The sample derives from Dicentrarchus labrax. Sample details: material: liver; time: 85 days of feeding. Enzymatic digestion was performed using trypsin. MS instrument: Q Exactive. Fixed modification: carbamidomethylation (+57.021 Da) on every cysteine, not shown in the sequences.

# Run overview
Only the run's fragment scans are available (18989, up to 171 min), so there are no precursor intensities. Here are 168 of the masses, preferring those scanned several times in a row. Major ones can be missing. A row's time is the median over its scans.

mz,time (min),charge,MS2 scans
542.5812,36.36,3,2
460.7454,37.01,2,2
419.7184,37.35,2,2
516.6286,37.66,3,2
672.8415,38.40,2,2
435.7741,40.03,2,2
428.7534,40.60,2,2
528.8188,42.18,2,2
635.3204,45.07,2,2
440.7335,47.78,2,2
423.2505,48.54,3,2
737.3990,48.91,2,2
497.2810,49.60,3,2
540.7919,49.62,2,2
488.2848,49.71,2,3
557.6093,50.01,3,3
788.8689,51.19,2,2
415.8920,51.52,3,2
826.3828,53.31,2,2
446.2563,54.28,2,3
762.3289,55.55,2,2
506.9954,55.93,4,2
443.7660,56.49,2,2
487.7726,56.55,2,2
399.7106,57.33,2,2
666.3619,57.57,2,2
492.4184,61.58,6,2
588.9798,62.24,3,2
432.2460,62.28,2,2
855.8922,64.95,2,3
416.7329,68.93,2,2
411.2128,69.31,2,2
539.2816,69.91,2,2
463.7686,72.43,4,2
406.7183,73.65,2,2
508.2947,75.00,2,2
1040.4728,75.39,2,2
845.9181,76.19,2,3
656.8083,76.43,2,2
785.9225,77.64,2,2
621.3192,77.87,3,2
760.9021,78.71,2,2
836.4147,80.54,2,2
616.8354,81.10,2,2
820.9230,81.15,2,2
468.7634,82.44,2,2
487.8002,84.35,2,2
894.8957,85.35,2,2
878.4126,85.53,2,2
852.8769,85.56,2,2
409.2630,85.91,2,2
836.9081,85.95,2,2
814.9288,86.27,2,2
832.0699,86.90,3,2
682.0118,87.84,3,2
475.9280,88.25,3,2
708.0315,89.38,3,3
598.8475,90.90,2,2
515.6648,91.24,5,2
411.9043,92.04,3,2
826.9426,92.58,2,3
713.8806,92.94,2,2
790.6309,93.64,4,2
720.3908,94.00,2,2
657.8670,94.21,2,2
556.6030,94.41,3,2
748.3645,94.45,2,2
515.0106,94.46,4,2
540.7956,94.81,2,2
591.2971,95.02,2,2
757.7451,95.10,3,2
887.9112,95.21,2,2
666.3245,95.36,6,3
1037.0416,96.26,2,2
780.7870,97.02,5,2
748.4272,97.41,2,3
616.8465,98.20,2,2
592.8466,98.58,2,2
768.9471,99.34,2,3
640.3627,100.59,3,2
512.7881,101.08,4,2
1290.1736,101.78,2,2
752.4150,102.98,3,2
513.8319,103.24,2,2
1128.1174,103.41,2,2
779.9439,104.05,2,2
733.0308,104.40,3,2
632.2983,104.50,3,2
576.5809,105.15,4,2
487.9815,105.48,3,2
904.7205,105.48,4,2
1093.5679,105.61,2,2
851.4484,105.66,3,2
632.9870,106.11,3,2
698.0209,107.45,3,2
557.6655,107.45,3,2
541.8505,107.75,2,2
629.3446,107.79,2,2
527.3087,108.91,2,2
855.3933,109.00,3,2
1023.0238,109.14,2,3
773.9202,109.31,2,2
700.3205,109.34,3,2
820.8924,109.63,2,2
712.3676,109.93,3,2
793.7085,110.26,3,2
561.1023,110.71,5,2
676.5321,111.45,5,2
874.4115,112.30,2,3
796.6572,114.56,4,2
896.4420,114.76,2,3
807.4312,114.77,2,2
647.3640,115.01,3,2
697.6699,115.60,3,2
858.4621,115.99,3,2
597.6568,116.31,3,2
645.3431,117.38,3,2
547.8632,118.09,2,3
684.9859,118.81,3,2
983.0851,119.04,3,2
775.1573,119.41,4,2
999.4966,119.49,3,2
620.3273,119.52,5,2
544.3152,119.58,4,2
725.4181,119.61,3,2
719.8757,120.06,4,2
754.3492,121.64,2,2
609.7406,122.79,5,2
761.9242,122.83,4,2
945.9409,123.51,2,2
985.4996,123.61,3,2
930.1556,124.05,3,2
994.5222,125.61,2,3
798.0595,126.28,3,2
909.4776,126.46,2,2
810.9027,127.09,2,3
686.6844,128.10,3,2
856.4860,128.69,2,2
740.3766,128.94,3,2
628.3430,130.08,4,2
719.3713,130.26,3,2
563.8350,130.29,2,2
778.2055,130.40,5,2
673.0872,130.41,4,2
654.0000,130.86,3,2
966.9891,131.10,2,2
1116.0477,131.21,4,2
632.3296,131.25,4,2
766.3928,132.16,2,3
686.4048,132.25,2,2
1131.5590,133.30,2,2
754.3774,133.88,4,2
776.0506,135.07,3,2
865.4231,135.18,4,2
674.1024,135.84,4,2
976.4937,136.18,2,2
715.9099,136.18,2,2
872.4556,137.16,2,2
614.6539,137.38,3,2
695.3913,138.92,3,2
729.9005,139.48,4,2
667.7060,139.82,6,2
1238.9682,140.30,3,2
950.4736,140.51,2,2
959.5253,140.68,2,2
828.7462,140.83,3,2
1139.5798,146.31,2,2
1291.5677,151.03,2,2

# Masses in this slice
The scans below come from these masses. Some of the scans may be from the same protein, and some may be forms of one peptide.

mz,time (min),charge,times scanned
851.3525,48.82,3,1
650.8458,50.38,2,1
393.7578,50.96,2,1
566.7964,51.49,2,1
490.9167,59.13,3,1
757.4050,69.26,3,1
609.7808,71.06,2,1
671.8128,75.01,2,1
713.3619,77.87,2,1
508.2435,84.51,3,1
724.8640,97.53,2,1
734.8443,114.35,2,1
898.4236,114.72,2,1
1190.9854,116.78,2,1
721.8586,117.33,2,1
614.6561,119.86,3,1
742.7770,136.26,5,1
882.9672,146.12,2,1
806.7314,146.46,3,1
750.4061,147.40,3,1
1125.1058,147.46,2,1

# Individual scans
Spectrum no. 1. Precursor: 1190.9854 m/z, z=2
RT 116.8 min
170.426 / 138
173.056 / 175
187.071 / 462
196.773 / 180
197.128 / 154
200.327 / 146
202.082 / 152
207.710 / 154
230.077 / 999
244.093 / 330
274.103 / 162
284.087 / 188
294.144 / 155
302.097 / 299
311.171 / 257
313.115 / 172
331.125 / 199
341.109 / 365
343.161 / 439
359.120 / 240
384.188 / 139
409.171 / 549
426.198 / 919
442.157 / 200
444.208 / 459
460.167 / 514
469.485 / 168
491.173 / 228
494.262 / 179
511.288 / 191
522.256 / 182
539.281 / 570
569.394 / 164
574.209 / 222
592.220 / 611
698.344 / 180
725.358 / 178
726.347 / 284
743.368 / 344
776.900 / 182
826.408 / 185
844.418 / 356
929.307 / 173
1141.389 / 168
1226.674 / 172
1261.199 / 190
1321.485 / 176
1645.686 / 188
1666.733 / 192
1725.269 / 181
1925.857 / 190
Peak identities: [(491.173, "y5"), (592.220, "y6 +T"), (1321.485, "y13"), (230.077, "b2 +DN"), (343.161, "b3 +L"), (444.208, "b4 +T"), (743.368, "b6 +LW"), (844.418, "b7 +T"), (244.093, "y2-H2O"), (302.097, "y3-NH3"), (574.209, "y6-H2O"), (426.198, "b4-H2O"), (539.281, "b5-H2O"), (725.358, "b6-H2O"), (726.347, "b6-NH3"), (826.408, "b7-H2O"), (202.082, "a2"), (173.056, "int(GD)"), (187.071, "int(EG)"), (274.103, "int(TGD)"), (313.115, "int(SEN-H2O)"), (331.125, "int(SEN)"), (359.120, "int(GDEG)")]
Interpretation: DNLTLWTSENQGDEGETGDGEN (prob. 90%)
Protein: Tyrosine 3-monooxygenase/tryptophan 5-monooxygenase activation protein, beta polypeptide a (ywhaba, A0A8C4EZF2)

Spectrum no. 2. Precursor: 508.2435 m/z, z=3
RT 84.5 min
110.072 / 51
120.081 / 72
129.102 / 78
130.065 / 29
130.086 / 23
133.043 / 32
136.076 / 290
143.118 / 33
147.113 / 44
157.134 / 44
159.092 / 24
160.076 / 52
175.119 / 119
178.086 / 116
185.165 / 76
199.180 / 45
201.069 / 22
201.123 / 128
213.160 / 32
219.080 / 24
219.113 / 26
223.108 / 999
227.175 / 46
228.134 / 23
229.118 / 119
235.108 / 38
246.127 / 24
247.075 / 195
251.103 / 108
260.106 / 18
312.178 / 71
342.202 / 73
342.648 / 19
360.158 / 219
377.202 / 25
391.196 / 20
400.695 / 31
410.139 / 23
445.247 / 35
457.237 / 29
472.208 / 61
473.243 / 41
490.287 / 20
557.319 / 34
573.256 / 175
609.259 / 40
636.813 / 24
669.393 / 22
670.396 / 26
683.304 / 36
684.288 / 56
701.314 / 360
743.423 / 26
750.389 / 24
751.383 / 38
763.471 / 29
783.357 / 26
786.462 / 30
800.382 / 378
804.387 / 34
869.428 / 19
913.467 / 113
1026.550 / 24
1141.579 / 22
Peak identities: [(175.119, "y1 +R"), (312.178, "y2 +H"), (472.208, "y3 +C"), (573.256, "y4 +T"), (701.314, "y5 +Q"), (800.382, "y6 +V"), (400.695, "y6++"), (913.467, "y7 +L"), (457.237, "y7++"), (1026.550, "y8 +L"), (1141.579, "y9 +D"), (636.813, "y10++ +M"), (251.103, "b2 +SY"), (683.304, "y5-H2O"), (684.288, "y5-NH3"), (342.648, "y5-NH3++"), (783.357, "y6-NH3"), (223.108, "a2"), (185.165, "int(LV-CO)"), (199.180, "int(LL-CO)"), (201.123, "int(DL-CO)"), (213.160, "int(LV)"), (219.080, "int(MD-CO)"), (227.175, "int(LL)"), (228.134, "int(VQ)"), (229.118, "int(DL)"), (247.075, "int(MD)"), (342.202, "int(DLL)"), (360.158, "int(MDL)"), (410.139, "int(YMD)"), (473.243, "int(MDLL)"), (110.072, "immonium H"), (133.043, "immonium C(cam)"), (136.076, "immonium Y")]
Interpretation: SYMDLLVQTCHR (prob. 99%)
Protein: malate synthase (A0A8C4DS55)

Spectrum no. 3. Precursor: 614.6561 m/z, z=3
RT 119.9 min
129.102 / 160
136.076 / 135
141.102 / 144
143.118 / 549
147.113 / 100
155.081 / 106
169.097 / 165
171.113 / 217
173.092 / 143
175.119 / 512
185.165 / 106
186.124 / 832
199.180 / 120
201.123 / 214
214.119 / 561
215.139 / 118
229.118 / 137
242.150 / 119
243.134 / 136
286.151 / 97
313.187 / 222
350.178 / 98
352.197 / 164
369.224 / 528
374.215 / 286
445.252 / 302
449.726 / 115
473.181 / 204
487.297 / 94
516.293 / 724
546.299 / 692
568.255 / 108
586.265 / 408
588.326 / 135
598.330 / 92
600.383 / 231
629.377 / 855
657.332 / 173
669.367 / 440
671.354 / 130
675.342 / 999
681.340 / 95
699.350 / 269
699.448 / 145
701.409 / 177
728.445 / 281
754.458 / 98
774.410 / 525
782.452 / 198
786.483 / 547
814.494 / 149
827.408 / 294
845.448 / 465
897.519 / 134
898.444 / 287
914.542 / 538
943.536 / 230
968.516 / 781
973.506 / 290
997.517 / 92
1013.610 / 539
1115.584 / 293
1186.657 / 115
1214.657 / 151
Peak identities: [(175.119, "y1 +R"), (374.215, "y3 +AQ"), (445.252, "y4 +A"), (546.299, "y5 +T"), (675.342, "y6 +E"), (774.410, "y7 +V"), (845.448, "y8 +A"), (973.506, "y9 +Q"), (171.113, "b2 +AV"), (997.517, "b10"), (286.151, "y2-NH3"), (657.332, "y6-H2O"), (671.354, "y12-H2O++"), (143.118, "a2"), (313.187, "int(LQA)"), (473.181, "int(PGTGC)"), (586.265, "int(PGTGCL)")]
Interpretation: AVPGTGCLLQAVETAAQR (prob. 99%)
Protein: Glycerol-3-phosphate phosphatase (pgp, A0A8P4KFC9)
Probable co-eluting peptide: STRPGVAIADFVIFPPR [z=3] - y3 369.224, y4 516.293, b6 598.330, y5 629.377, b7 669.367, y6 728.445, b8 782.452, b10 968.516, b11 1115.584, b12 1214.657

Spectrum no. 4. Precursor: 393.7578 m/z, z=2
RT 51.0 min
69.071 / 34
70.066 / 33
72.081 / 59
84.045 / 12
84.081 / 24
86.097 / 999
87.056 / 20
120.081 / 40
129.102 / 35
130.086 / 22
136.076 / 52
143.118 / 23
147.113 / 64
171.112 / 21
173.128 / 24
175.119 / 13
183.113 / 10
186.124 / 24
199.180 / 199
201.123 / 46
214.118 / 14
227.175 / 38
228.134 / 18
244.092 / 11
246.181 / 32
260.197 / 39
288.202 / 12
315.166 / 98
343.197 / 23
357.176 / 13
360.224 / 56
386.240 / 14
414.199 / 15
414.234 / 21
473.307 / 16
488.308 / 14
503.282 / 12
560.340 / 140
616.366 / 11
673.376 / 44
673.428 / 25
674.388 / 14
Peak identities: [(147.113, "y1 +K"), (246.181, "y2 +V"), (360.224, "y3 +N"), (473.307, "y4 +I"), (560.340, "y5 +S"), (673.428, "y6 +L"), (227.175, "b2 +IL"), (129.102, "y1-H2O"), (130.086, "y1-NH3"), (343.197, "y3-NH3"), (199.180, "a2"), (173.128, "int(LS-CO)"), (183.113, "int(LS-H2O)"), (186.124, "int(NV-CO)"), (201.123, "int(LS)"), (214.118, "int(NV)"), (228.134, "int(IN)"), (315.166, "int(SIN)"), (414.234, "int(SINV)"), (72.081, "immonium V"), (84.081, "immonium K-NH3"), (86.097, "immonium L/I"), (87.056, "immonium N")]
Interpretation: ILSINVK (prob. 99%)
Protein: Dehydrogenase/reductase (SDR family) member 4 (A0A8C4GKD3)

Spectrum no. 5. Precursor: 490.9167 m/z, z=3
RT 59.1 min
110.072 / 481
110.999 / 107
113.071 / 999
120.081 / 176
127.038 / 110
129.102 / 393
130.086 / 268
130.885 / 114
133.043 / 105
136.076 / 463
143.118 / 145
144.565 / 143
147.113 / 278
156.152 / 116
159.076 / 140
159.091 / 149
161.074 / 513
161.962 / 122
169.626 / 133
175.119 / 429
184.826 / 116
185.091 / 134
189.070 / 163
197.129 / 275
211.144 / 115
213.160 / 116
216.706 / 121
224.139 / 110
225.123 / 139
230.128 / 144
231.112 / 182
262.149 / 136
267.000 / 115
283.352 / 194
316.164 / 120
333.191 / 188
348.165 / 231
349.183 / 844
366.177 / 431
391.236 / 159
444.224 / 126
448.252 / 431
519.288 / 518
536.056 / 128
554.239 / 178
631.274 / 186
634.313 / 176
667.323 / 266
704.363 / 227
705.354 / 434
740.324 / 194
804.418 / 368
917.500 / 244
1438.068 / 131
Peak identities: [(175.119, "y1 +R"), (262.149, "y2 +S"), (349.183, "y3 +S"), (448.252, "y4 +V"), (519.288, "y5 +A"), (634.313, "y6 +D"), (705.354, "y7 +A"), (804.418, "y8 +V"), (917.500, "y9 +I"), (189.070, "b2 +GM"), (554.239, "b5 +EVH"), (667.323, "b6 +I"), (161.074, "a2"), (348.165, "int(EVH-H2O)"), (366.177, "int(EVH)"), (110.072, "immonium H")]
Interpretation: GMEVHIVADAVSSR (prob. 99%)
Protein: Isochorismatase domain containing 2 (A0A8C4DFE2)

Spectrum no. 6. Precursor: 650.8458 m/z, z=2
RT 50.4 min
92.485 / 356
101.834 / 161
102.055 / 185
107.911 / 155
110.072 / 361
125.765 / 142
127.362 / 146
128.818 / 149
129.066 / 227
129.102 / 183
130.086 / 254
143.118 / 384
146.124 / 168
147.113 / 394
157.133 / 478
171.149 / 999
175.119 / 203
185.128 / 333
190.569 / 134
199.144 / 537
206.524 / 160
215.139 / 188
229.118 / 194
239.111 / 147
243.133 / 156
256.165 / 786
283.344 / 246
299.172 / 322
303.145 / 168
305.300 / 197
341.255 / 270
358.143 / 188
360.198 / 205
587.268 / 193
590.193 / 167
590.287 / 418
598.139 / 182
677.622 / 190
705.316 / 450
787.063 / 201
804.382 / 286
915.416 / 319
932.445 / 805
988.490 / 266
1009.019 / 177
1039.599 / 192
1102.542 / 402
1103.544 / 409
Peak identities: [(175.119, "y1 +R"), (360.198, "y4 +GAG"), (590.287, "y6 +TE"), (705.316, "y7 +D"), (804.382, "y8 +V"), (932.445, "y9 +Q"), (1102.542, "y11 +GI"), (199.144, "b2 +VV"), (256.165, "b3 +G"), (915.416, "y9-NH3"), (171.149, "a2"), (299.172, "int(GIQ)"), (102.055, "immonium E"), (1103.544, "y11 iso1")]
Interpretation: VVGIQVDTEGAGR (prob. 99%)
Protein: DNA replication licensing factor MCM5 (mcm5, A0A8C4IS48)

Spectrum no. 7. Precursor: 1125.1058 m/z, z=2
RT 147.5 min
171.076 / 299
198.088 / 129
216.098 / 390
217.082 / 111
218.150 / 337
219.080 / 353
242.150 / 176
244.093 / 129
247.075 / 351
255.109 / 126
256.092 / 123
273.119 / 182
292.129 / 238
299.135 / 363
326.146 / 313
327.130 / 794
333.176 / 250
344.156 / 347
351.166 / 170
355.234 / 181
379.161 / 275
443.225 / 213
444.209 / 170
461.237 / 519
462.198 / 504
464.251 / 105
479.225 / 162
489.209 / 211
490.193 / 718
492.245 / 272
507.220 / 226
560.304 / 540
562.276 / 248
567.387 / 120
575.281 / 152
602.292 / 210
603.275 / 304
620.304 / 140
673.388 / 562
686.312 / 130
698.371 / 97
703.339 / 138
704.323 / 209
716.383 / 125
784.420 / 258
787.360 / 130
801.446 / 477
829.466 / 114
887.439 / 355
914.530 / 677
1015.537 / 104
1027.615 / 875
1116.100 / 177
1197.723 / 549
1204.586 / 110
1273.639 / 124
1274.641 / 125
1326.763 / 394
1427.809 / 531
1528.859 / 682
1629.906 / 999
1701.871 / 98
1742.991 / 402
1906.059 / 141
Peak identities: [(218.150, "y2 +AK"), (333.176, "y3 +D"), (461.237, "y4 +Q"), (560.304, "y5 +V"), (673.388, "y6 +L"), (801.446, "y7 +Q"), (914.530, "y8 +L"), (1027.615, "y9 +L"), (1197.723, "y11 +AV"), (1326.763, "y12 +E"), (1427.809, "y13 +T"), (1528.859, "y14 +T"), (1629.906, "y15 +T"), (1742.991, "y16 +L"), (1906.059, "y17 +Y"), (216.098, "b2 +QS"), (273.119, "b3 +G"), (344.156, "b4 +A"), (507.220, "b5 +Y"), (620.304, "b6 +L"), (443.225, "y4-H2O"), (444.209, "y4-NH3"), (784.420, "y7-NH3"), (198.088, "b2-H2O"), (255.109, "b3-H2O"), (256.092, "b3-NH3"), (326.146, "b4-H2O"), (327.130, "b4-NH3"), (489.209, "b5-H2O"), (490.193, "b5-NH3"), (602.292, "b6-H2O"), (603.275, "b6-NH3"), (703.339, "b7-H2O"), (704.323, "b7-NH3"), (1204.586, "b12-H2O"), (479.225, "a5"), (1116.100, "parent-H2O++"), (242.150, "int(LQ)"), (244.093, "int(QD)"), (292.129, "int(GAY)"), (355.234, "int(LLQ)"), (379.161, "int(SGAY)")]
Interpretation: QSGAYLTTTEAVLLQLVQDAK (prob. 99%)
Protein: Isochorismatase domain containing 2 (A0A8C4DFE2)

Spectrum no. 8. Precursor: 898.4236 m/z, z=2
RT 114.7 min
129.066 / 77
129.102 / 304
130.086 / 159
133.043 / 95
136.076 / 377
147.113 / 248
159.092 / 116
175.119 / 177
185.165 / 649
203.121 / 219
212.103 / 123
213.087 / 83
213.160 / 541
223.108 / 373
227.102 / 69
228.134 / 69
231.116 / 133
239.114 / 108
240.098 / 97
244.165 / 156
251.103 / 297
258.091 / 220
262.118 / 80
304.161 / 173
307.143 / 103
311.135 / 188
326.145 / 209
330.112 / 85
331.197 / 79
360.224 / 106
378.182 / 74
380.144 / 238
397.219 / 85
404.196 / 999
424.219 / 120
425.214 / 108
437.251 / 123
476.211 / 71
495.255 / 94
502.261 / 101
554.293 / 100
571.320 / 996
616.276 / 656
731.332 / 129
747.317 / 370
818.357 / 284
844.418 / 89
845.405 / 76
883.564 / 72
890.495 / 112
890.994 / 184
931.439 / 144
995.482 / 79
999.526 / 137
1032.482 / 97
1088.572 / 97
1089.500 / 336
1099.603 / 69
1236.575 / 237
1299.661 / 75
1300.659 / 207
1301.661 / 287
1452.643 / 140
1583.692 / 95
Peak identities: [(147.113, "y1 +K"), (307.143, "y2 +C"), (404.196, "y3 +P"), (616.276, "y5 +PD"), (747.317, "y6 +M"), (818.357, "y7 +A"), (931.439, "y8 +I"), (1032.482, "y9 +T"), (1089.500, "y10 +G"), (1236.575, "y11 +F"), (1452.643, "y13 +SE"), (1583.692, "y14 +M"), (213.160, "b2 +IV"), (129.102, "y1-H2O"), (130.086, "y1-NH3"), (185.165, "a2"), (133.043, "immonium C(cam)")]
Interpretation: IVMSEFGTIAMPDPCK (prob. 99%)
Protein: Carotenoid-cleaving dioxygenase, mitochondrial (A0A8C4GE29)

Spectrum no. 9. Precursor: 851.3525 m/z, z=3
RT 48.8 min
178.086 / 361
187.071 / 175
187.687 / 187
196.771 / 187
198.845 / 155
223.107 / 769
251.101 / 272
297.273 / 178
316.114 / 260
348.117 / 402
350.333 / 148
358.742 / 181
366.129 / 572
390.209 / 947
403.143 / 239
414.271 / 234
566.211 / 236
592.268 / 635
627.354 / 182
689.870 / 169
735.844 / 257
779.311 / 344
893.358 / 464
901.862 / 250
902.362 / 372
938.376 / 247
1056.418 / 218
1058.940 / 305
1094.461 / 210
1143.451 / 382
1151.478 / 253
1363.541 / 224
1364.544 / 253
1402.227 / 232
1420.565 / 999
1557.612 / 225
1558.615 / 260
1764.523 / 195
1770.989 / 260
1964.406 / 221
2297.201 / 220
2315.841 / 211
Peak identities: [(390.209, "y4"), (592.268, "y6 +SD"), (893.358, "y9 +GED"), (1056.418, "y10 +Y"), (1143.451, "y11 +S"), (1363.541, "y13 +GY"), (1420.565, "y14 +G"), (1557.612, "y15 +H"), (779.311, "y15++"), (901.862, "y18++ +SSA"), (1151.478, "y23++"), (251.101, "b2 +YS"), (366.129, "b3 +D"), (566.211, "b5 +AE"), (348.117, "b3-H2O"), (223.107, "a2"), (187.071, "int(DA)"), (316.114, "int(DAE)"), (403.143, "int(SDAE)"), (902.362, "y18++ iso1"), (1364.544, "y13 iso1"), (1558.615, "y15 iso1")]
Interpretation: YSDAEIASSAHGGYSYGEDSDSGAR (prob. 99%)
Protein: Alpha-adducin (add1, A0A8P4FZW2)

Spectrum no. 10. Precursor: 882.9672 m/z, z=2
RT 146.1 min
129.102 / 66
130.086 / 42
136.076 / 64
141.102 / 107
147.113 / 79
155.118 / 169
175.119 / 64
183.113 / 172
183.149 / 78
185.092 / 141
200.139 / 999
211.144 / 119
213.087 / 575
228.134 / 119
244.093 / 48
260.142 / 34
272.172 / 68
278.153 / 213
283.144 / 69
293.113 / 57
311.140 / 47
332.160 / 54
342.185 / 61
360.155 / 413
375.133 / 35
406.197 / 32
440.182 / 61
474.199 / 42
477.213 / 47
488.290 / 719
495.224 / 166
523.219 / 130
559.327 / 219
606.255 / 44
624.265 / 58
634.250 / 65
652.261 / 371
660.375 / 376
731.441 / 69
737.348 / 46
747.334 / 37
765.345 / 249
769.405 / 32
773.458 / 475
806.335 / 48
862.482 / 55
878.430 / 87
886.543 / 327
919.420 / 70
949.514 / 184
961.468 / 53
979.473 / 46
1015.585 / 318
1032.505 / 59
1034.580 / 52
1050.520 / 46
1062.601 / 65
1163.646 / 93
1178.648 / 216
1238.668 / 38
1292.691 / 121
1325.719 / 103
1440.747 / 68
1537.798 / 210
Peak identities: [(147.113, "y1 +K"), (278.153, "y2 +M"), (488.290, "y4 +PI"), (559.327, "y5 +A"), (660.375, "y6 +T"), (773.458, "y7 +I"), (886.543, "y8 +I"), (1015.585, "y9 +E"), (1178.648, "y10 +Y"), (1325.719, "y11 +F"), (1440.747, "y12 +D"), (1537.798, "y13 +P"), (769.405, "y13++"), (228.134, "b2 +NI"), (129.102, "y1-H2O"), (130.086, "y1-NH3"), (260.142, "y2-H2O"), (200.139, "a2"), (183.149, "int(IP-CO)"), (185.092, "int(PD-CO)"), (211.144, "int(IP)"), (213.087, "int(PD)"), (283.144, "int(FY-CO)"), (293.113, "int(YE)"), (311.140, "int(FY)"), (342.185, "int(PIM)"), (360.155, "int(PDF)"), (406.197, "int(YEI)"), (440.182, "int(FYE)"), (523.219, "int(PDFY)"), (652.261, "int(PDFYE)"), (765.345, "int(PDFYEI)"), (136.076, "immonium Y")]
Interpretation: NIPDFYEIITAPIMK (prob. 99%)
Protein: Pyridine nucleotide-disulfide oxidoreductase domain-containing protein 2 (pyroxd2, A0A8C4GTB2)

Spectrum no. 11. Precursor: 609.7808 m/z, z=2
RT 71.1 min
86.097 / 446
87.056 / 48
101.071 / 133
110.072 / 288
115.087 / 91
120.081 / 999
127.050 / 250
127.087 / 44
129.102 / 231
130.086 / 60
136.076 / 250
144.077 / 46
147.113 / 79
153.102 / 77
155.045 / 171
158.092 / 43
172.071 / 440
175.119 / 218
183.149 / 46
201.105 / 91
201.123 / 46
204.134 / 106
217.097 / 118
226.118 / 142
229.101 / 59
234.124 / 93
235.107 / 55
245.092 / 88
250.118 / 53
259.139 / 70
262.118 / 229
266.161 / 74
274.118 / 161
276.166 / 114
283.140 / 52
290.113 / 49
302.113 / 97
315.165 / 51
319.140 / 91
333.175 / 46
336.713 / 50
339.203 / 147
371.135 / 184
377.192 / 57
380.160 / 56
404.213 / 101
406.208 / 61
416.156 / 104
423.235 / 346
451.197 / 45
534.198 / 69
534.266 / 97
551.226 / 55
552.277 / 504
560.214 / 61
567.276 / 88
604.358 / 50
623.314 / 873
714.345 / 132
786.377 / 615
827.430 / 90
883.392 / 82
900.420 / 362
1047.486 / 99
Peak identities: [(175.119, "y1 +R"), (276.166, "y2 +T"), (423.235, "y3 +F"), (552.277, "y4 +E"), (623.314, "y5 +A"), (786.377, "y6 +Y"), (900.420, "y7 +N"), (1047.486, "y8 +F"), (172.071, "b2 +GN"), (319.140, "b3 +F"), (158.092, "y1-NH3"), (259.139, "y2-NH3"), (406.208, "y3-NH3"), (534.266, "y4-H2O"), (883.392, "y7-NH3"), (155.045, "b2-NH3"), (302.113, "b3-NH3"), (416.156, "b4-NH3"), (144.077, "a2"), (234.124, "int(NF-CO)"), (235.107, "int(YA)"), (262.118, "int(NF)"), (87.056, "immonium N"), (120.081, "immonium F"), (136.076, "immonium Y")]
Interpretation: GNFNYAEFTR (prob. 99%)
Protein: EF-hand domain-containing protein (myl9b, A0A8P4KSD3)
Probable co-eluting peptide: HKPLQIGPQLFYAEGK [z=3] - y1 147.113, y2 204.134, b2 266.161, y3 333.175, y4 404.213, y5 567.276, b5 604.358, y6 714.345, y7 827.430

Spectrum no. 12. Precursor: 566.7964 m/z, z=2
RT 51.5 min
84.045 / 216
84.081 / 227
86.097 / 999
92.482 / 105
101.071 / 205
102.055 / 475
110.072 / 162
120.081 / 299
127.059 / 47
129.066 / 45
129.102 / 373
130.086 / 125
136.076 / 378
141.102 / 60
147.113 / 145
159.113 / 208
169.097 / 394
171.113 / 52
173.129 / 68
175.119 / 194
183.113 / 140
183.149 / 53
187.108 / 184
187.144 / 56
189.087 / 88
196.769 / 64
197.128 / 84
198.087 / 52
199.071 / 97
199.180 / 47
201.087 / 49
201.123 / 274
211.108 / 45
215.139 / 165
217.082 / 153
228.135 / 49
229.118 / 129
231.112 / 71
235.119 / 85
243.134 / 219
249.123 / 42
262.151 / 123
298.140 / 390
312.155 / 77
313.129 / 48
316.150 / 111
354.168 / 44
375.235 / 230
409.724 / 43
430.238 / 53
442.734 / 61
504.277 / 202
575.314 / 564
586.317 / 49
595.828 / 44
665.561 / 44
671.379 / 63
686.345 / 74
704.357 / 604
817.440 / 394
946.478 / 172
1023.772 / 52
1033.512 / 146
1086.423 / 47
Peak identities: [(175.119, "y1 +R"), (262.151, "y2 +S"), (375.235, "y3 +I"), (504.277, "y4 +E"), (575.314, "y5 +A"), (704.357, "y6 +E"), (817.440, "y7 +L"), (946.478, "y8 +E"), (1033.512, "y9 +S"), (187.108, "b2 +VS"), (316.150, "b3 +E"), (686.345, "y6-H2O"), (169.097, "b2-H2O"), (298.140, "b3-H2O"), (159.113, "a2"), (173.129, "int(IS-CO)"), (183.113, "int(IS-H2O)"), (189.087, "int(SE-CO)"), (199.071, "int(SE-H2O)"), (201.087, "int(EA)"), (201.123, "int(IS)"), (215.139, "int(EL-CO)"), (217.082, "int(SE)"), (243.134, "int(EL)"), (84.045, "immonium E-H2O"), (86.097, "immonium L/I"), (102.055, "immonium E")]
Interpretation: VSELEAEISR (prob. 99%)
Protein: MIA SH3 domain ER export factor 2 (A0A8C4I9X4)

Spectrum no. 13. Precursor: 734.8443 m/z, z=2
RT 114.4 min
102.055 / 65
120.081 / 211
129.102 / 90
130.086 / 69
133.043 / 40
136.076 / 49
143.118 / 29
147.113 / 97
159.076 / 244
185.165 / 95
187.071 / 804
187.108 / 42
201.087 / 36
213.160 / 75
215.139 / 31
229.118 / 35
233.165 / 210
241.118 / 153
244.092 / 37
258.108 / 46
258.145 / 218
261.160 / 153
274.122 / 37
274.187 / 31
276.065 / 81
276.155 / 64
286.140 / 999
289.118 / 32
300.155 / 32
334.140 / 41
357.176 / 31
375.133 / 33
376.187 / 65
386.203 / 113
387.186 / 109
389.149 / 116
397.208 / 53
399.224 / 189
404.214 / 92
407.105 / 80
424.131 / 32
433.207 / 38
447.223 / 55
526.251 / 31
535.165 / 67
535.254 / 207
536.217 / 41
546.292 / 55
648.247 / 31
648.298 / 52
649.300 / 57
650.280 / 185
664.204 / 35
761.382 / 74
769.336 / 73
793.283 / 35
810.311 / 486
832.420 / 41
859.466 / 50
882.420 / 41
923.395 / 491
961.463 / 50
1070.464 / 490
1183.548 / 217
Peak identities: [(147.113, "y1 +K"), (276.155, "y2 +E"), (404.214, "y3 +Q"), (535.254, "y4 +M"), (650.280, "y5 +D"), (810.311, "y6 +C"), (923.395, "y7 +L"), (1070.464, "y8 +F"), (1183.548, "y9 +L"), (187.071, "b2 +DA"), (286.140, "b3 +V"), (399.224, "b4 +L"), (546.292, "b5 +F"), (129.102, "y1-H2O"), (130.086, "y1-NH3"), (386.203, "y3-H2O"), (387.186, "y3-NH3"), (793.283, "y6-NH3"), (159.076, "a2"), (258.145, "a3"), (185.165, "int(VL-CO)"), (213.160, "int(VL)"), (233.165, "int(LF-CO)"), (258.108, "int(QE)"), (261.160, "int(LF)"), (274.122, "int(LC)"), (276.065, "int(CD)"), (375.133, "int(DMQ)"), (389.149, "int(LCD)"), (407.105, "int(CDM)"), (535.165, "int(CDMQ)"), (536.217, "int(FLCD)"), (102.055, "immonium E"), (120.081, "immonium F"), (133.043, "immonium C(cam)")]
Interpretation: DAVLFLCDMQEK (prob. 99%)
Protein: Isochorismatase domain containing 2 (A0A8C4DFE2)

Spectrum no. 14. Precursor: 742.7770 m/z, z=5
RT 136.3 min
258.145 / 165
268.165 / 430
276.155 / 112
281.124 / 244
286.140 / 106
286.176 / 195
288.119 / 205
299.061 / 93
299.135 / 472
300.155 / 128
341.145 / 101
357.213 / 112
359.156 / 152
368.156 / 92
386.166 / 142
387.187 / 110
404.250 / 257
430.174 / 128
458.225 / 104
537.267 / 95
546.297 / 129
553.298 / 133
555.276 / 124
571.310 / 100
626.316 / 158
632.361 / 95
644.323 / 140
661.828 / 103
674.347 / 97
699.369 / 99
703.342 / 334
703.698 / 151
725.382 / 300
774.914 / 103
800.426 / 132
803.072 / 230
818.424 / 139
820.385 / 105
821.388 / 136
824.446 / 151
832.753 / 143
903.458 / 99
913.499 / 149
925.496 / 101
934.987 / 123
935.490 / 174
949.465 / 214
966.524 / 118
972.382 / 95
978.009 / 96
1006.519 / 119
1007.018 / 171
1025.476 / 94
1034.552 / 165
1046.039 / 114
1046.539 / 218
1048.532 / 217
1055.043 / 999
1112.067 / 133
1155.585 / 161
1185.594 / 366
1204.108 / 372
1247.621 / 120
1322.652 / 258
Peak identities: [(276.155, "y2 +EK"), (404.250, "y3 +K"), (632.361, "y5 +LD"), (818.424, "y7 +GE"), (949.465, "y8 +M"), (1048.532, "y9 +V"), (1185.594, "y10 +H"), (1322.652, "y11 +H"), (661.828, "y11++"), (774.914, "y13++ +LL"), (824.446, "y14++ +V"), (978.009, "y17++ +SGY"), (1006.519, "y18++ +G"), (1055.043, "y19++ +P"), (703.698, "y19+++"), (1112.067, "y20++ +N"), (1155.585, "y21++ +S"), (1204.108, "y22++ +P"), (803.072, "y22+++"), (1247.621, "y23++ +S"), (1046.539, "y30+++"), (286.176, "b3 +ATL"), (357.213, "b4 +A"), (644.323, "b7 +TDA"), (913.499, "b10 +VIG"), (258.145, "y2-H2O"), (1046.039, "y19-H2O++"), (268.165, "b3-H2O"), (555.276, "b6-H2O"), (626.316, "b7-H2O"), (725.382, "b8-H2O"), (966.524, "b11-H2O"), (281.124, "int(PSN-H2O)"), (286.140, "int(DAV)"), (288.119, "int(ATD)"), (299.135, "int(PSN)"), (300.155, "int(GEL)"), (359.156, "int(ATDA)"), (386.166, "int(SPSN)"), (387.187, "int(TDAV)"), (1007.018, "y18++ iso1")]
Interpretation: ATLATDAVIGAMTSPSNPGSGYVLLHHVMGELDKEK (prob. 99%)
Protein: Pyridine nucleotide-disulfide oxidoreductase domain-containing protein 2 (pyroxd2, A0A8C4GTB2)

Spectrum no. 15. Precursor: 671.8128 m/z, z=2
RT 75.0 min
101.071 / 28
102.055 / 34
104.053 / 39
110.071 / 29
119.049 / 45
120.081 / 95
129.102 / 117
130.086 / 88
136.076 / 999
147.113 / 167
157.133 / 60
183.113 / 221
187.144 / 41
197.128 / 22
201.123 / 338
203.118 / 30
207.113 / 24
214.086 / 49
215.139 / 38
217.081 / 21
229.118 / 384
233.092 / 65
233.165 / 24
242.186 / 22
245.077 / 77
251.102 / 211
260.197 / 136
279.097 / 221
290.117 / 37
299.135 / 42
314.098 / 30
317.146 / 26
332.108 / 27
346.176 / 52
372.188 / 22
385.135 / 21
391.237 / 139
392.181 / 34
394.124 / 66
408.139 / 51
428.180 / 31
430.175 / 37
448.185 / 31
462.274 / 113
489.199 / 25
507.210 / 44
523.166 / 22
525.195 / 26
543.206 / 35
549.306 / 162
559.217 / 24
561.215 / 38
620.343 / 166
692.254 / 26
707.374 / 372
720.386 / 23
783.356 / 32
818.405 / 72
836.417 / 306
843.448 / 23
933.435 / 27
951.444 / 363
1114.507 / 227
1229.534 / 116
Peak identities: [(147.113, "y1 +K"), (260.197, "y2 +L"), (391.237, "y3 +M"), (462.274, "y4 +A"), (549.306, "y5 +S"), (620.343, "y6 +A"), (707.374, "y7 +S"), (836.417, "y8 +E"), (951.444, "y9 +D"), (1114.507, "y10 +Y"), (1229.534, "y11 +D"), (229.118, "b2 +LD"), (392.181, "b3 +Y"), (507.210, "b4 +D"), (129.102, "y1-H2O"), (130.086, "y1-NH3"), (242.186, "y2-H2O"), (818.405, "y8-H2O"), (933.435, "y9-H2O"), (489.199, "b4-H2O"), (201.123, "a2"), (217.081, "int(ES)"), (245.077, "int(DE)"), (251.102, "int(DY-CO)"), (279.097, "int(DY)"), (290.117, "int(SAM)"), (314.098, "int(DES-H2O)"), (317.146, "int(SASA)"), (332.108, "int(DES)"), (394.124, "int(DYD)"), (408.139, "int(YDE)"), (523.166, "int(DYDE)"), (102.055, "immonium E"), (104.053, "immonium M"), (136.076, "immonium Y")]
Interpretation: LDYDESASAMLK (prob. 99%)
Protein: ST13 Hsp70 interacting protein (st13, A0A8C4EGS5)

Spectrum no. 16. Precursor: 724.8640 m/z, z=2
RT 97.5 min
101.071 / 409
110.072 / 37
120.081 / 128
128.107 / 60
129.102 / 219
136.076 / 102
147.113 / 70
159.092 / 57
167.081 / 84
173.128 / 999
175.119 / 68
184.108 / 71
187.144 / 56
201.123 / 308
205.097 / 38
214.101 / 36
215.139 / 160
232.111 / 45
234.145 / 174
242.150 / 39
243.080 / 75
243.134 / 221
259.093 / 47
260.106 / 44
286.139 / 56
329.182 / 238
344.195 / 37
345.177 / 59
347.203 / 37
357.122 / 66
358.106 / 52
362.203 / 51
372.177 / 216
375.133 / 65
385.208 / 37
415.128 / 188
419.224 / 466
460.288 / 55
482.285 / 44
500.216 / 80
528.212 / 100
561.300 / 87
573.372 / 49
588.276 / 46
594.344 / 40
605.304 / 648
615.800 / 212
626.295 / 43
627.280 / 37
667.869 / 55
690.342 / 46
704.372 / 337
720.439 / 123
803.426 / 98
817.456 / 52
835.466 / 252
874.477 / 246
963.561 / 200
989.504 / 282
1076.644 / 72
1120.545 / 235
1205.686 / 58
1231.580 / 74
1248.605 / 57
Peak identities: [(147.113, "y1 +K"), (234.145, "y2 +S"), (362.203, "y3 +Q"), (419.224, "y4 +G"), (605.304, "y5 +W"), (704.372, "y6 +V"), (817.456, "y7 +L"), (874.477, "y8 +G"), (989.504, "y9 +D"), (1120.545, "y10 +M"), (1248.605, "y11 +Q"), (201.123, "b2 +SI"), (329.182, "b3 +Q"), (129.102, "y1-H2O"), (344.195, "y3-H2O"), (345.177, "y3-NH3"), (588.276, "y5-NH3"), (1231.580, "y11-NH3"), (615.800, "y11-H2O++"), (173.128, "a2"), (232.111, "int(QM-CO)"), (242.150, "int(IQ)"), (260.106, "int(QM)"), (286.139, "int(DGL)"), (375.133, "int(QMD)"), (385.208, "int(DGLV)"), (101.071, "immonium Q"), (159.092, "immonium W")]
Interpretation: SIQMDGLVWGQSK (prob. 99%)
Protein: Elongation factor 1-beta (A0A8P4K9Q3)

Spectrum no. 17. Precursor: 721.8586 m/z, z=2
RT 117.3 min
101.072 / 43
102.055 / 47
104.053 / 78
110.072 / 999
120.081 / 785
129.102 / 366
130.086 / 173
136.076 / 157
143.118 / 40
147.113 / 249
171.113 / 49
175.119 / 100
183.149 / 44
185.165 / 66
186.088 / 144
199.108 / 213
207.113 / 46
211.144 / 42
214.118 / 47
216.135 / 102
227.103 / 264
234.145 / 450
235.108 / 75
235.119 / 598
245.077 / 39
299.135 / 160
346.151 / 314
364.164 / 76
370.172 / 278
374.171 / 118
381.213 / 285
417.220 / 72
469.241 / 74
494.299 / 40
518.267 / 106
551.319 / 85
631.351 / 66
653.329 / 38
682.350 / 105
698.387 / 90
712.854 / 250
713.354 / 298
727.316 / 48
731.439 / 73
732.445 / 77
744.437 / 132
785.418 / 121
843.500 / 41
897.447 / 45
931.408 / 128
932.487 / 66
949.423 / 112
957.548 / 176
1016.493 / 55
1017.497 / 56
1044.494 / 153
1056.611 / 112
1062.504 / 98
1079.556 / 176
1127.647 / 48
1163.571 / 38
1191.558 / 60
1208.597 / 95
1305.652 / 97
Peak identities: [(147.113, "y1 +K"), (234.145, "y2 +S"), (381.213, "y3 +F"), (494.299, "y4 +L"), (551.319, "y5 +G"), (698.387, "y6 +F"), (785.418, "y7 +S"), (932.487, "y8 +F"), (1079.556, "y9 +F"), (1208.597, "y10 +E"), (1305.652, "y11 +P"), (653.329, "y11++"), (235.119, "b2 +HP"), (364.164, "b3 +E"), (949.423, "b8"), (1062.504, "b9 +L"), (129.102, "y1-H2O"), (130.086, "y1-NH3"), (216.135, "y2-H2O"), (346.151, "b3-H2O"), (727.316, "b6-H2O"), (931.408, "b8-H2O"), (1044.494, "b9-H2O"), (1191.558, "b10-H2O"), (712.854, "parent-H2O++"), (143.118, "int(GL-CO)"), (171.113, "int(GL)"), (199.108, "int(PE-CO)"), (207.113, "int(FS-CO)"), (227.103, "int(PE)"), (235.108, "int(FS)"), (374.171, "int(PEF)"), (102.055, "immonium E"), (110.072, "immonium H"), (120.081, "immonium F"), (713.354, "parent-H2O++ iso1")]
Interpretation: HPEFFSFGLFSK (prob. 99%)
Protein: Saccharopine dehydrogenase-like oxidoreductase (LOC127351551, A0A8C4GH44)

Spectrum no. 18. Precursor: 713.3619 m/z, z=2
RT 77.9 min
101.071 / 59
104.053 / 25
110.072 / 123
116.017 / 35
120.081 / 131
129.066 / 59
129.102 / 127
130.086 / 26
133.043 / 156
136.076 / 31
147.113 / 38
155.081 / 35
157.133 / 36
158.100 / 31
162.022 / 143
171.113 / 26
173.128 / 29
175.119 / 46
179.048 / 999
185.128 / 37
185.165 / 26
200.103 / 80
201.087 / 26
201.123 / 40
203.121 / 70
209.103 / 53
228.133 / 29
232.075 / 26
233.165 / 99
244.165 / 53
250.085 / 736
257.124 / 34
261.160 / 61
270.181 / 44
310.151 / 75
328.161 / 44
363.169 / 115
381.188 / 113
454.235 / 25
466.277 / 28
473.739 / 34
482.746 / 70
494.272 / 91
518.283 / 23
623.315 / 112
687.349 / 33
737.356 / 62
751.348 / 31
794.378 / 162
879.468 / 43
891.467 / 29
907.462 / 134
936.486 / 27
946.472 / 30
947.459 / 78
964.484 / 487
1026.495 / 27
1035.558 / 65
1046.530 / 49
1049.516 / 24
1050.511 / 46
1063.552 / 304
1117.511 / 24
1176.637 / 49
Peak identities: [(179.048, "y1 +C"), (250.085, "y2 +A"), (363.169, "y3 +I"), (310.151, "b3 +TAH"), (381.188, "b4 +A"), (494.272, "b5 +L"), (623.315, "b6 +E"), (737.356, "b7 +N"), (794.378, "b8 +G"), (907.462, "b9 +L"), (454.235, "b9++"), (964.484, "b10 +G"), (482.746, "b10++"), (1063.552, "b11 +V"), (1176.637, "b12 +I"), (232.075, "y2-H2O"), (155.081, "b2-H2O"), (946.472, "b10-H2O"), (947.459, "b10-NH3"), (473.739, "b10-H2O++"), (1046.530, "b11-NH3"), (466.277, "a5"), (879.468, "a9"), (936.486, "a10"), (1035.558, "a11"), (157.133, "int(AL-CO)"), (171.113, "int(GL)"), (185.128, "int(AL)"), (209.103, "int(AH)"), (228.133, "int(GLG)"), (270.181, "int(LGV)"), (110.072, "immonium H"), (133.043, "immonium C(cam)")]
Interpretation: TAHALENGLGVIAC (prob. 99%)
Protein: Triosephosphate isomerase (tpi1b, A0A8C4EEL3)

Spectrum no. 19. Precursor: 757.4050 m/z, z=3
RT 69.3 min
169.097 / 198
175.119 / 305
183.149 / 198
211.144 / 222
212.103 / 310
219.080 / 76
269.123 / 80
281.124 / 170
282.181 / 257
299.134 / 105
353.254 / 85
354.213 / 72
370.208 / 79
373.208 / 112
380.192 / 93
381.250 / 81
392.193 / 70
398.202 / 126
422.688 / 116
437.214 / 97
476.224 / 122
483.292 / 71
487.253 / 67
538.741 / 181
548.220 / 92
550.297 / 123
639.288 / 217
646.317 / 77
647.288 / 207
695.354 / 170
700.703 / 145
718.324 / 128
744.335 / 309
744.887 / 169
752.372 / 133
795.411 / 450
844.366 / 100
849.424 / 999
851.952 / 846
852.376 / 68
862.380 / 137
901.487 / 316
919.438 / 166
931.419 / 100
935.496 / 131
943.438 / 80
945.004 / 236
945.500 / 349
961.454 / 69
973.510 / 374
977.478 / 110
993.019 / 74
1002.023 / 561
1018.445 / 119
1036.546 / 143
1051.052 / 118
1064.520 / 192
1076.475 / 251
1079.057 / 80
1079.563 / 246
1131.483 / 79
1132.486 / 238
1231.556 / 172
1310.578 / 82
Peak identities: [(175.119, "y1 +R"), (919.438, "y8"), (695.354, "y12++"), (744.887, "y13++ +V"), (795.411, "y14++ +T"), (851.952, "y15++ +L"), (901.487, "y16++ +V"), (945.004, "y17++ +S"), (973.510, "y18++ +G"), (1002.023, "y19++ +G"), (700.703, "y20+++ +P"), (1079.057, "y21++ +G"), (993.019, "y19-H2O++"), (550.297, "b7-H2O"), (212.103, "int(GPG)"), (269.123, "int(PGN)"), (299.134, "int(PGGS)"), (398.202, "int(PGGSV)"), (945.500, "y17++ iso1")]
Interpretation: LGPGGSVLTVVNTRPGNQGQYR (prob. 99%)
Protein: Ig-like domain-containing protein (LOC127354607, A0A8C4IK33)
Probable co-eluting peptide: APLVNSWPCNPEK [z=2] - b2 169.097, b3 282.181, y3 373.208, b4 381.250, y4 487.253, y6 744.335, y9 1131.483

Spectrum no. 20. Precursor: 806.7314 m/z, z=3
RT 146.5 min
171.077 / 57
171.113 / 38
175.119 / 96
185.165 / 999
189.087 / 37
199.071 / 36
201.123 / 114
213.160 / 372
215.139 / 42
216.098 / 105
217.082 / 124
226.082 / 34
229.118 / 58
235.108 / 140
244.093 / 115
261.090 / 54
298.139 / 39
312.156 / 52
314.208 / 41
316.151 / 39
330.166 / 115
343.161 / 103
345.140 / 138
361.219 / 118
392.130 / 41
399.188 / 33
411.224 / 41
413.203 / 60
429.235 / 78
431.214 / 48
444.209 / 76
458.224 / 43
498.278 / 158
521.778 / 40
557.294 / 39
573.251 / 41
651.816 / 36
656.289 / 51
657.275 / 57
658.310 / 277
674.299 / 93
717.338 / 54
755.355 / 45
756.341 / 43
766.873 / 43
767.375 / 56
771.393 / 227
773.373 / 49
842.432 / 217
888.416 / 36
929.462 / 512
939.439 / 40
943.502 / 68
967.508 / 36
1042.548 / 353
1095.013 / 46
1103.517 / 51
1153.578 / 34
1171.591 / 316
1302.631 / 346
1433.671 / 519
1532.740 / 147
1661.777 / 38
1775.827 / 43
Peak identities: [(175.119, "y1 +R"), (361.219, "y3 +SV"), (498.278, "y4 +H"), (658.310, "y5 +C"), (771.393, "y6 +L"), (842.432, "y7 +A"), (929.462, "y8 +S"), (1042.548, "y9 +L"), (521.778, "y9++"), (1171.591, "y10 +E"), (1302.631, "y11 +M"), (651.816, "y11++"), (1433.671, "y12 +M"), (717.338, "y12++"), (1532.740, "y13 +V"), (766.873, "y13++"), (1661.777, "y14 +E"), (1775.827, "y15 +N"), (888.416, "y15++"), (1103.517, "y19++"), (213.160, "b2 +LV"), (314.208, "b3 +T"), (429.235, "b4 +D"), (413.203, "y7-NH3++"), (1153.578, "y10-H2O"), (1095.013, "y19-NH3++"), (411.224, "b4-H2O"), (967.508, "b9-H2O"), (185.165, "a2"), (189.087, "int(TD-CO)"), (199.071, "int(TD-H2O)"), (201.123, "int(VT)"), (215.139, "int(LT)"), (216.098, "int(TN)"), (217.082, "int(TD)"), (226.082, "int(NE-H2O)"), (229.118, "int(DL)"), (244.093, "int(NE)"), (261.090, "int(ME)"), (298.139, "int(VTD-H2O)"), (312.156, "int(TDL-H2O)"), (316.151, "int(VTD)"), (330.166, "int(TDL)"), (343.161, "int(NEV)"), (345.140, "int(TNE)"), (392.130, "int(MME)"), (431.214, "int(TDLT)"), (444.209, "int(DLTN)"), (458.224, "int(LTNE)"), (767.375, "y13++ iso1")]
Interpretation: LVTDLTNEVMMELSALCHSVR (prob. 99%)
Protein: malate synthase (A0A8C4DS55)

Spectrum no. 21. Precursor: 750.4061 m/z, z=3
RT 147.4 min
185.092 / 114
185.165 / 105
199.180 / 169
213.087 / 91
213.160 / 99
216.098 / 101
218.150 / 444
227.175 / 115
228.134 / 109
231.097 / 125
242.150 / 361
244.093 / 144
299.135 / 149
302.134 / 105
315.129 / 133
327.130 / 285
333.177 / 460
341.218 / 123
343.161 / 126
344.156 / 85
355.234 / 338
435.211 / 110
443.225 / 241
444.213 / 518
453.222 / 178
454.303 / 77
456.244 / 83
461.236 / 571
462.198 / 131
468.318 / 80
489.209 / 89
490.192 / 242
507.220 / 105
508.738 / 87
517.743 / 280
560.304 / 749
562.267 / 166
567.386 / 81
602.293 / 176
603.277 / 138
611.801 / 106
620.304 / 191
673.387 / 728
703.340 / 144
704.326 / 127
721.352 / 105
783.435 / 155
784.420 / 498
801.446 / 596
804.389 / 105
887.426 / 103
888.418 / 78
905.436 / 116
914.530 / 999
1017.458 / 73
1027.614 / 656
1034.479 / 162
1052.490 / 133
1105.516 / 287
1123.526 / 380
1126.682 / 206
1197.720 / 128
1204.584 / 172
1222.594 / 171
The same neutral mass as scan 7, in a different charge state and at about the same time. The peaks in common include scan 7's y3, y4, y5, y6, y7, y8, y9 and y11.
Peak identities: [(218.150, "y2 +AK"), (333.177, "y3 +D"), (461.236, "y4 +Q"), (560.304, "y5 +V"), (673.387, "y6 +L"), (801.446, "y7 +Q"), (914.530, "y8 +L"), (1027.614, "y9 +L"), (1126.682, "y10 +V"), (1197.720, "y11 +A"), (216.098, "b2 +QS"), (344.156, "b4 +GA"), (507.220, "b5 +Y"), (620.304, "b6 +L"), (721.352, "b7 +T"), (1052.490, "b10 +TTE"), (1123.526, "b11 +A"), (1222.594, "b12 +V"), (443.225, "y4-H2O"), (444.213, "y4-NH3"), (783.435, "y7-H2O"), (784.420, "y7-NH3"), (327.130, "b4-NH3"), (489.209, "b5-H2O"), (490.192, "b5-NH3"), (602.293, "b6-H2O"), (603.277, "b6-NH3"), (703.340, "b7-H2O"), (704.326, "b7-NH3"), (804.389, "b8-H2O"), (905.436, "b9-H2O"), (1034.479, "b10-H2O"), (1105.516, "b11-H2O"), (1204.584, "b12-H2O"), (185.165, "int(VL-CO)"), (199.180, "int(LL-CO)"), (213.087, "int(TE-H2O)"), (213.160, "int(VL)"), (227.175, "int(LL)"), (228.134, "int(VQ)"), (231.097, "int(TE)"), (242.150, "int(LQ)"), (244.093, "int(QD)"), (302.134, "int(TEA)"), (315.129, "int(QDA)"), (341.218, "int(QLV)"), (343.161, "int(VQD)"), (355.234, "int(LLQ)"), (454.303, "int(VLLQ)"), (456.244, "int(LVQD)"), (468.318, "int(LLQL)")]
Interpretation: QSGAYLTTTEAVLLQLVQDAK (prob. 99%)
Protein: Isochorismatase domain containing 2 (A0A8C4DFE2)

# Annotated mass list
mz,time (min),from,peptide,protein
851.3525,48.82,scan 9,YSDAEIASSAHGGYSYGEDSDSGAR,add1
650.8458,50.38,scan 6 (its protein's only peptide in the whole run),VVGIQVDTEGAGR,mcm5 (rests on one peptide)
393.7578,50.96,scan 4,ILSINVK,Dehydrogenase/reductase (SDR family) member 4 (A0A8C4GKD3)
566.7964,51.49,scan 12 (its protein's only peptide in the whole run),VSELEAEISR,MIA SH3 domain ER export factor 2 (A0A8C4I9X4) (rests on one peptide)
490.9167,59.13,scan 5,GMEVHIVADAVSSR,Isochorismatase domain containing 2 (A0A8C4DFE2)
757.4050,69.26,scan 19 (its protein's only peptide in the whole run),LGPGGSVLTVVNTRPGNQGQYR,Ig-like domain-containing protein (A0A8C4IK33) (rests on one peptide)
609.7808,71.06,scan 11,GNFNYAEFTR,myl9b
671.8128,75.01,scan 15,LDYDESASAMLK,st13
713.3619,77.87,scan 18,TAHALENGLGVIAC,tpi1b
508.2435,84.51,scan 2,SYMDLLVQTCHR,malate synthase (A0A8C4DS55)
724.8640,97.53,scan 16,SIQMDGLVWGQSK,Elongation factor 1-beta (A0A8P4K9Q3)
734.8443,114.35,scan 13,DAVLFLCDMQEK,Isochorismatase domain containing 2 (A0A8C4DFE2)
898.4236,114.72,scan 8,IVMSEFGTIAMPDPCK,"Carotenoid-cleaving dioxygenase, mitochondrial (A0A8C4GE29)"
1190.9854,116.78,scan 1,DNLTLWTSENQGDEGETGDGEN,ywhaba
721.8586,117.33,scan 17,HPEFFSFGLFSK,Saccharopine dehydrogenase-like oxidoreductase (A0A8C4GH44)
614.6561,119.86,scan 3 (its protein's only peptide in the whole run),AVPGTGCLLQAVETAAQR,pgp (rests on one peptide)
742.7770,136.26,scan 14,ATLATDAVIGAMTSPSNPGSGYVLLHHVMGELDKEK,pyroxd2
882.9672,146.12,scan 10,NIPDFYEIITAPIMK,pyroxd2
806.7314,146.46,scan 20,LVTDLTNEVMMELSALCHSVR,malate synthase (A0A8C4DS55)
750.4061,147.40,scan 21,QSGAYLTTTEAVLLQLVQDAK,Isochorismatase domain containing 2 (A0A8C4DFE2)
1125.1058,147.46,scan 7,QSGAYLTTTEAVLLQLVQDAK,Isochorismatase domain containing 2 (A0A8C4DFE2)

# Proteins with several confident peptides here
- Scans 2 and 20: 2 peptides of malate synthase (A0A8C4DS55). These scans cover residues 316-327 and 485-505 of its 553 residues.
- Scans 5, 7, 13 and 21: 3 peptides of Isochorismatase domain containing 2 (A0A8C4DFE2). These scans cover residues 31-42, 143-156 and 170-190 of its 217 residues.
- Scans 10 and 14: 2 peptides of Pyridine nucleotide-disulfide oxidoreductase domain-containing protein 2 (pyroxd2, A0A8C4GTB2). These scans cover residues 214-228 and 241-276 of its 578 residues.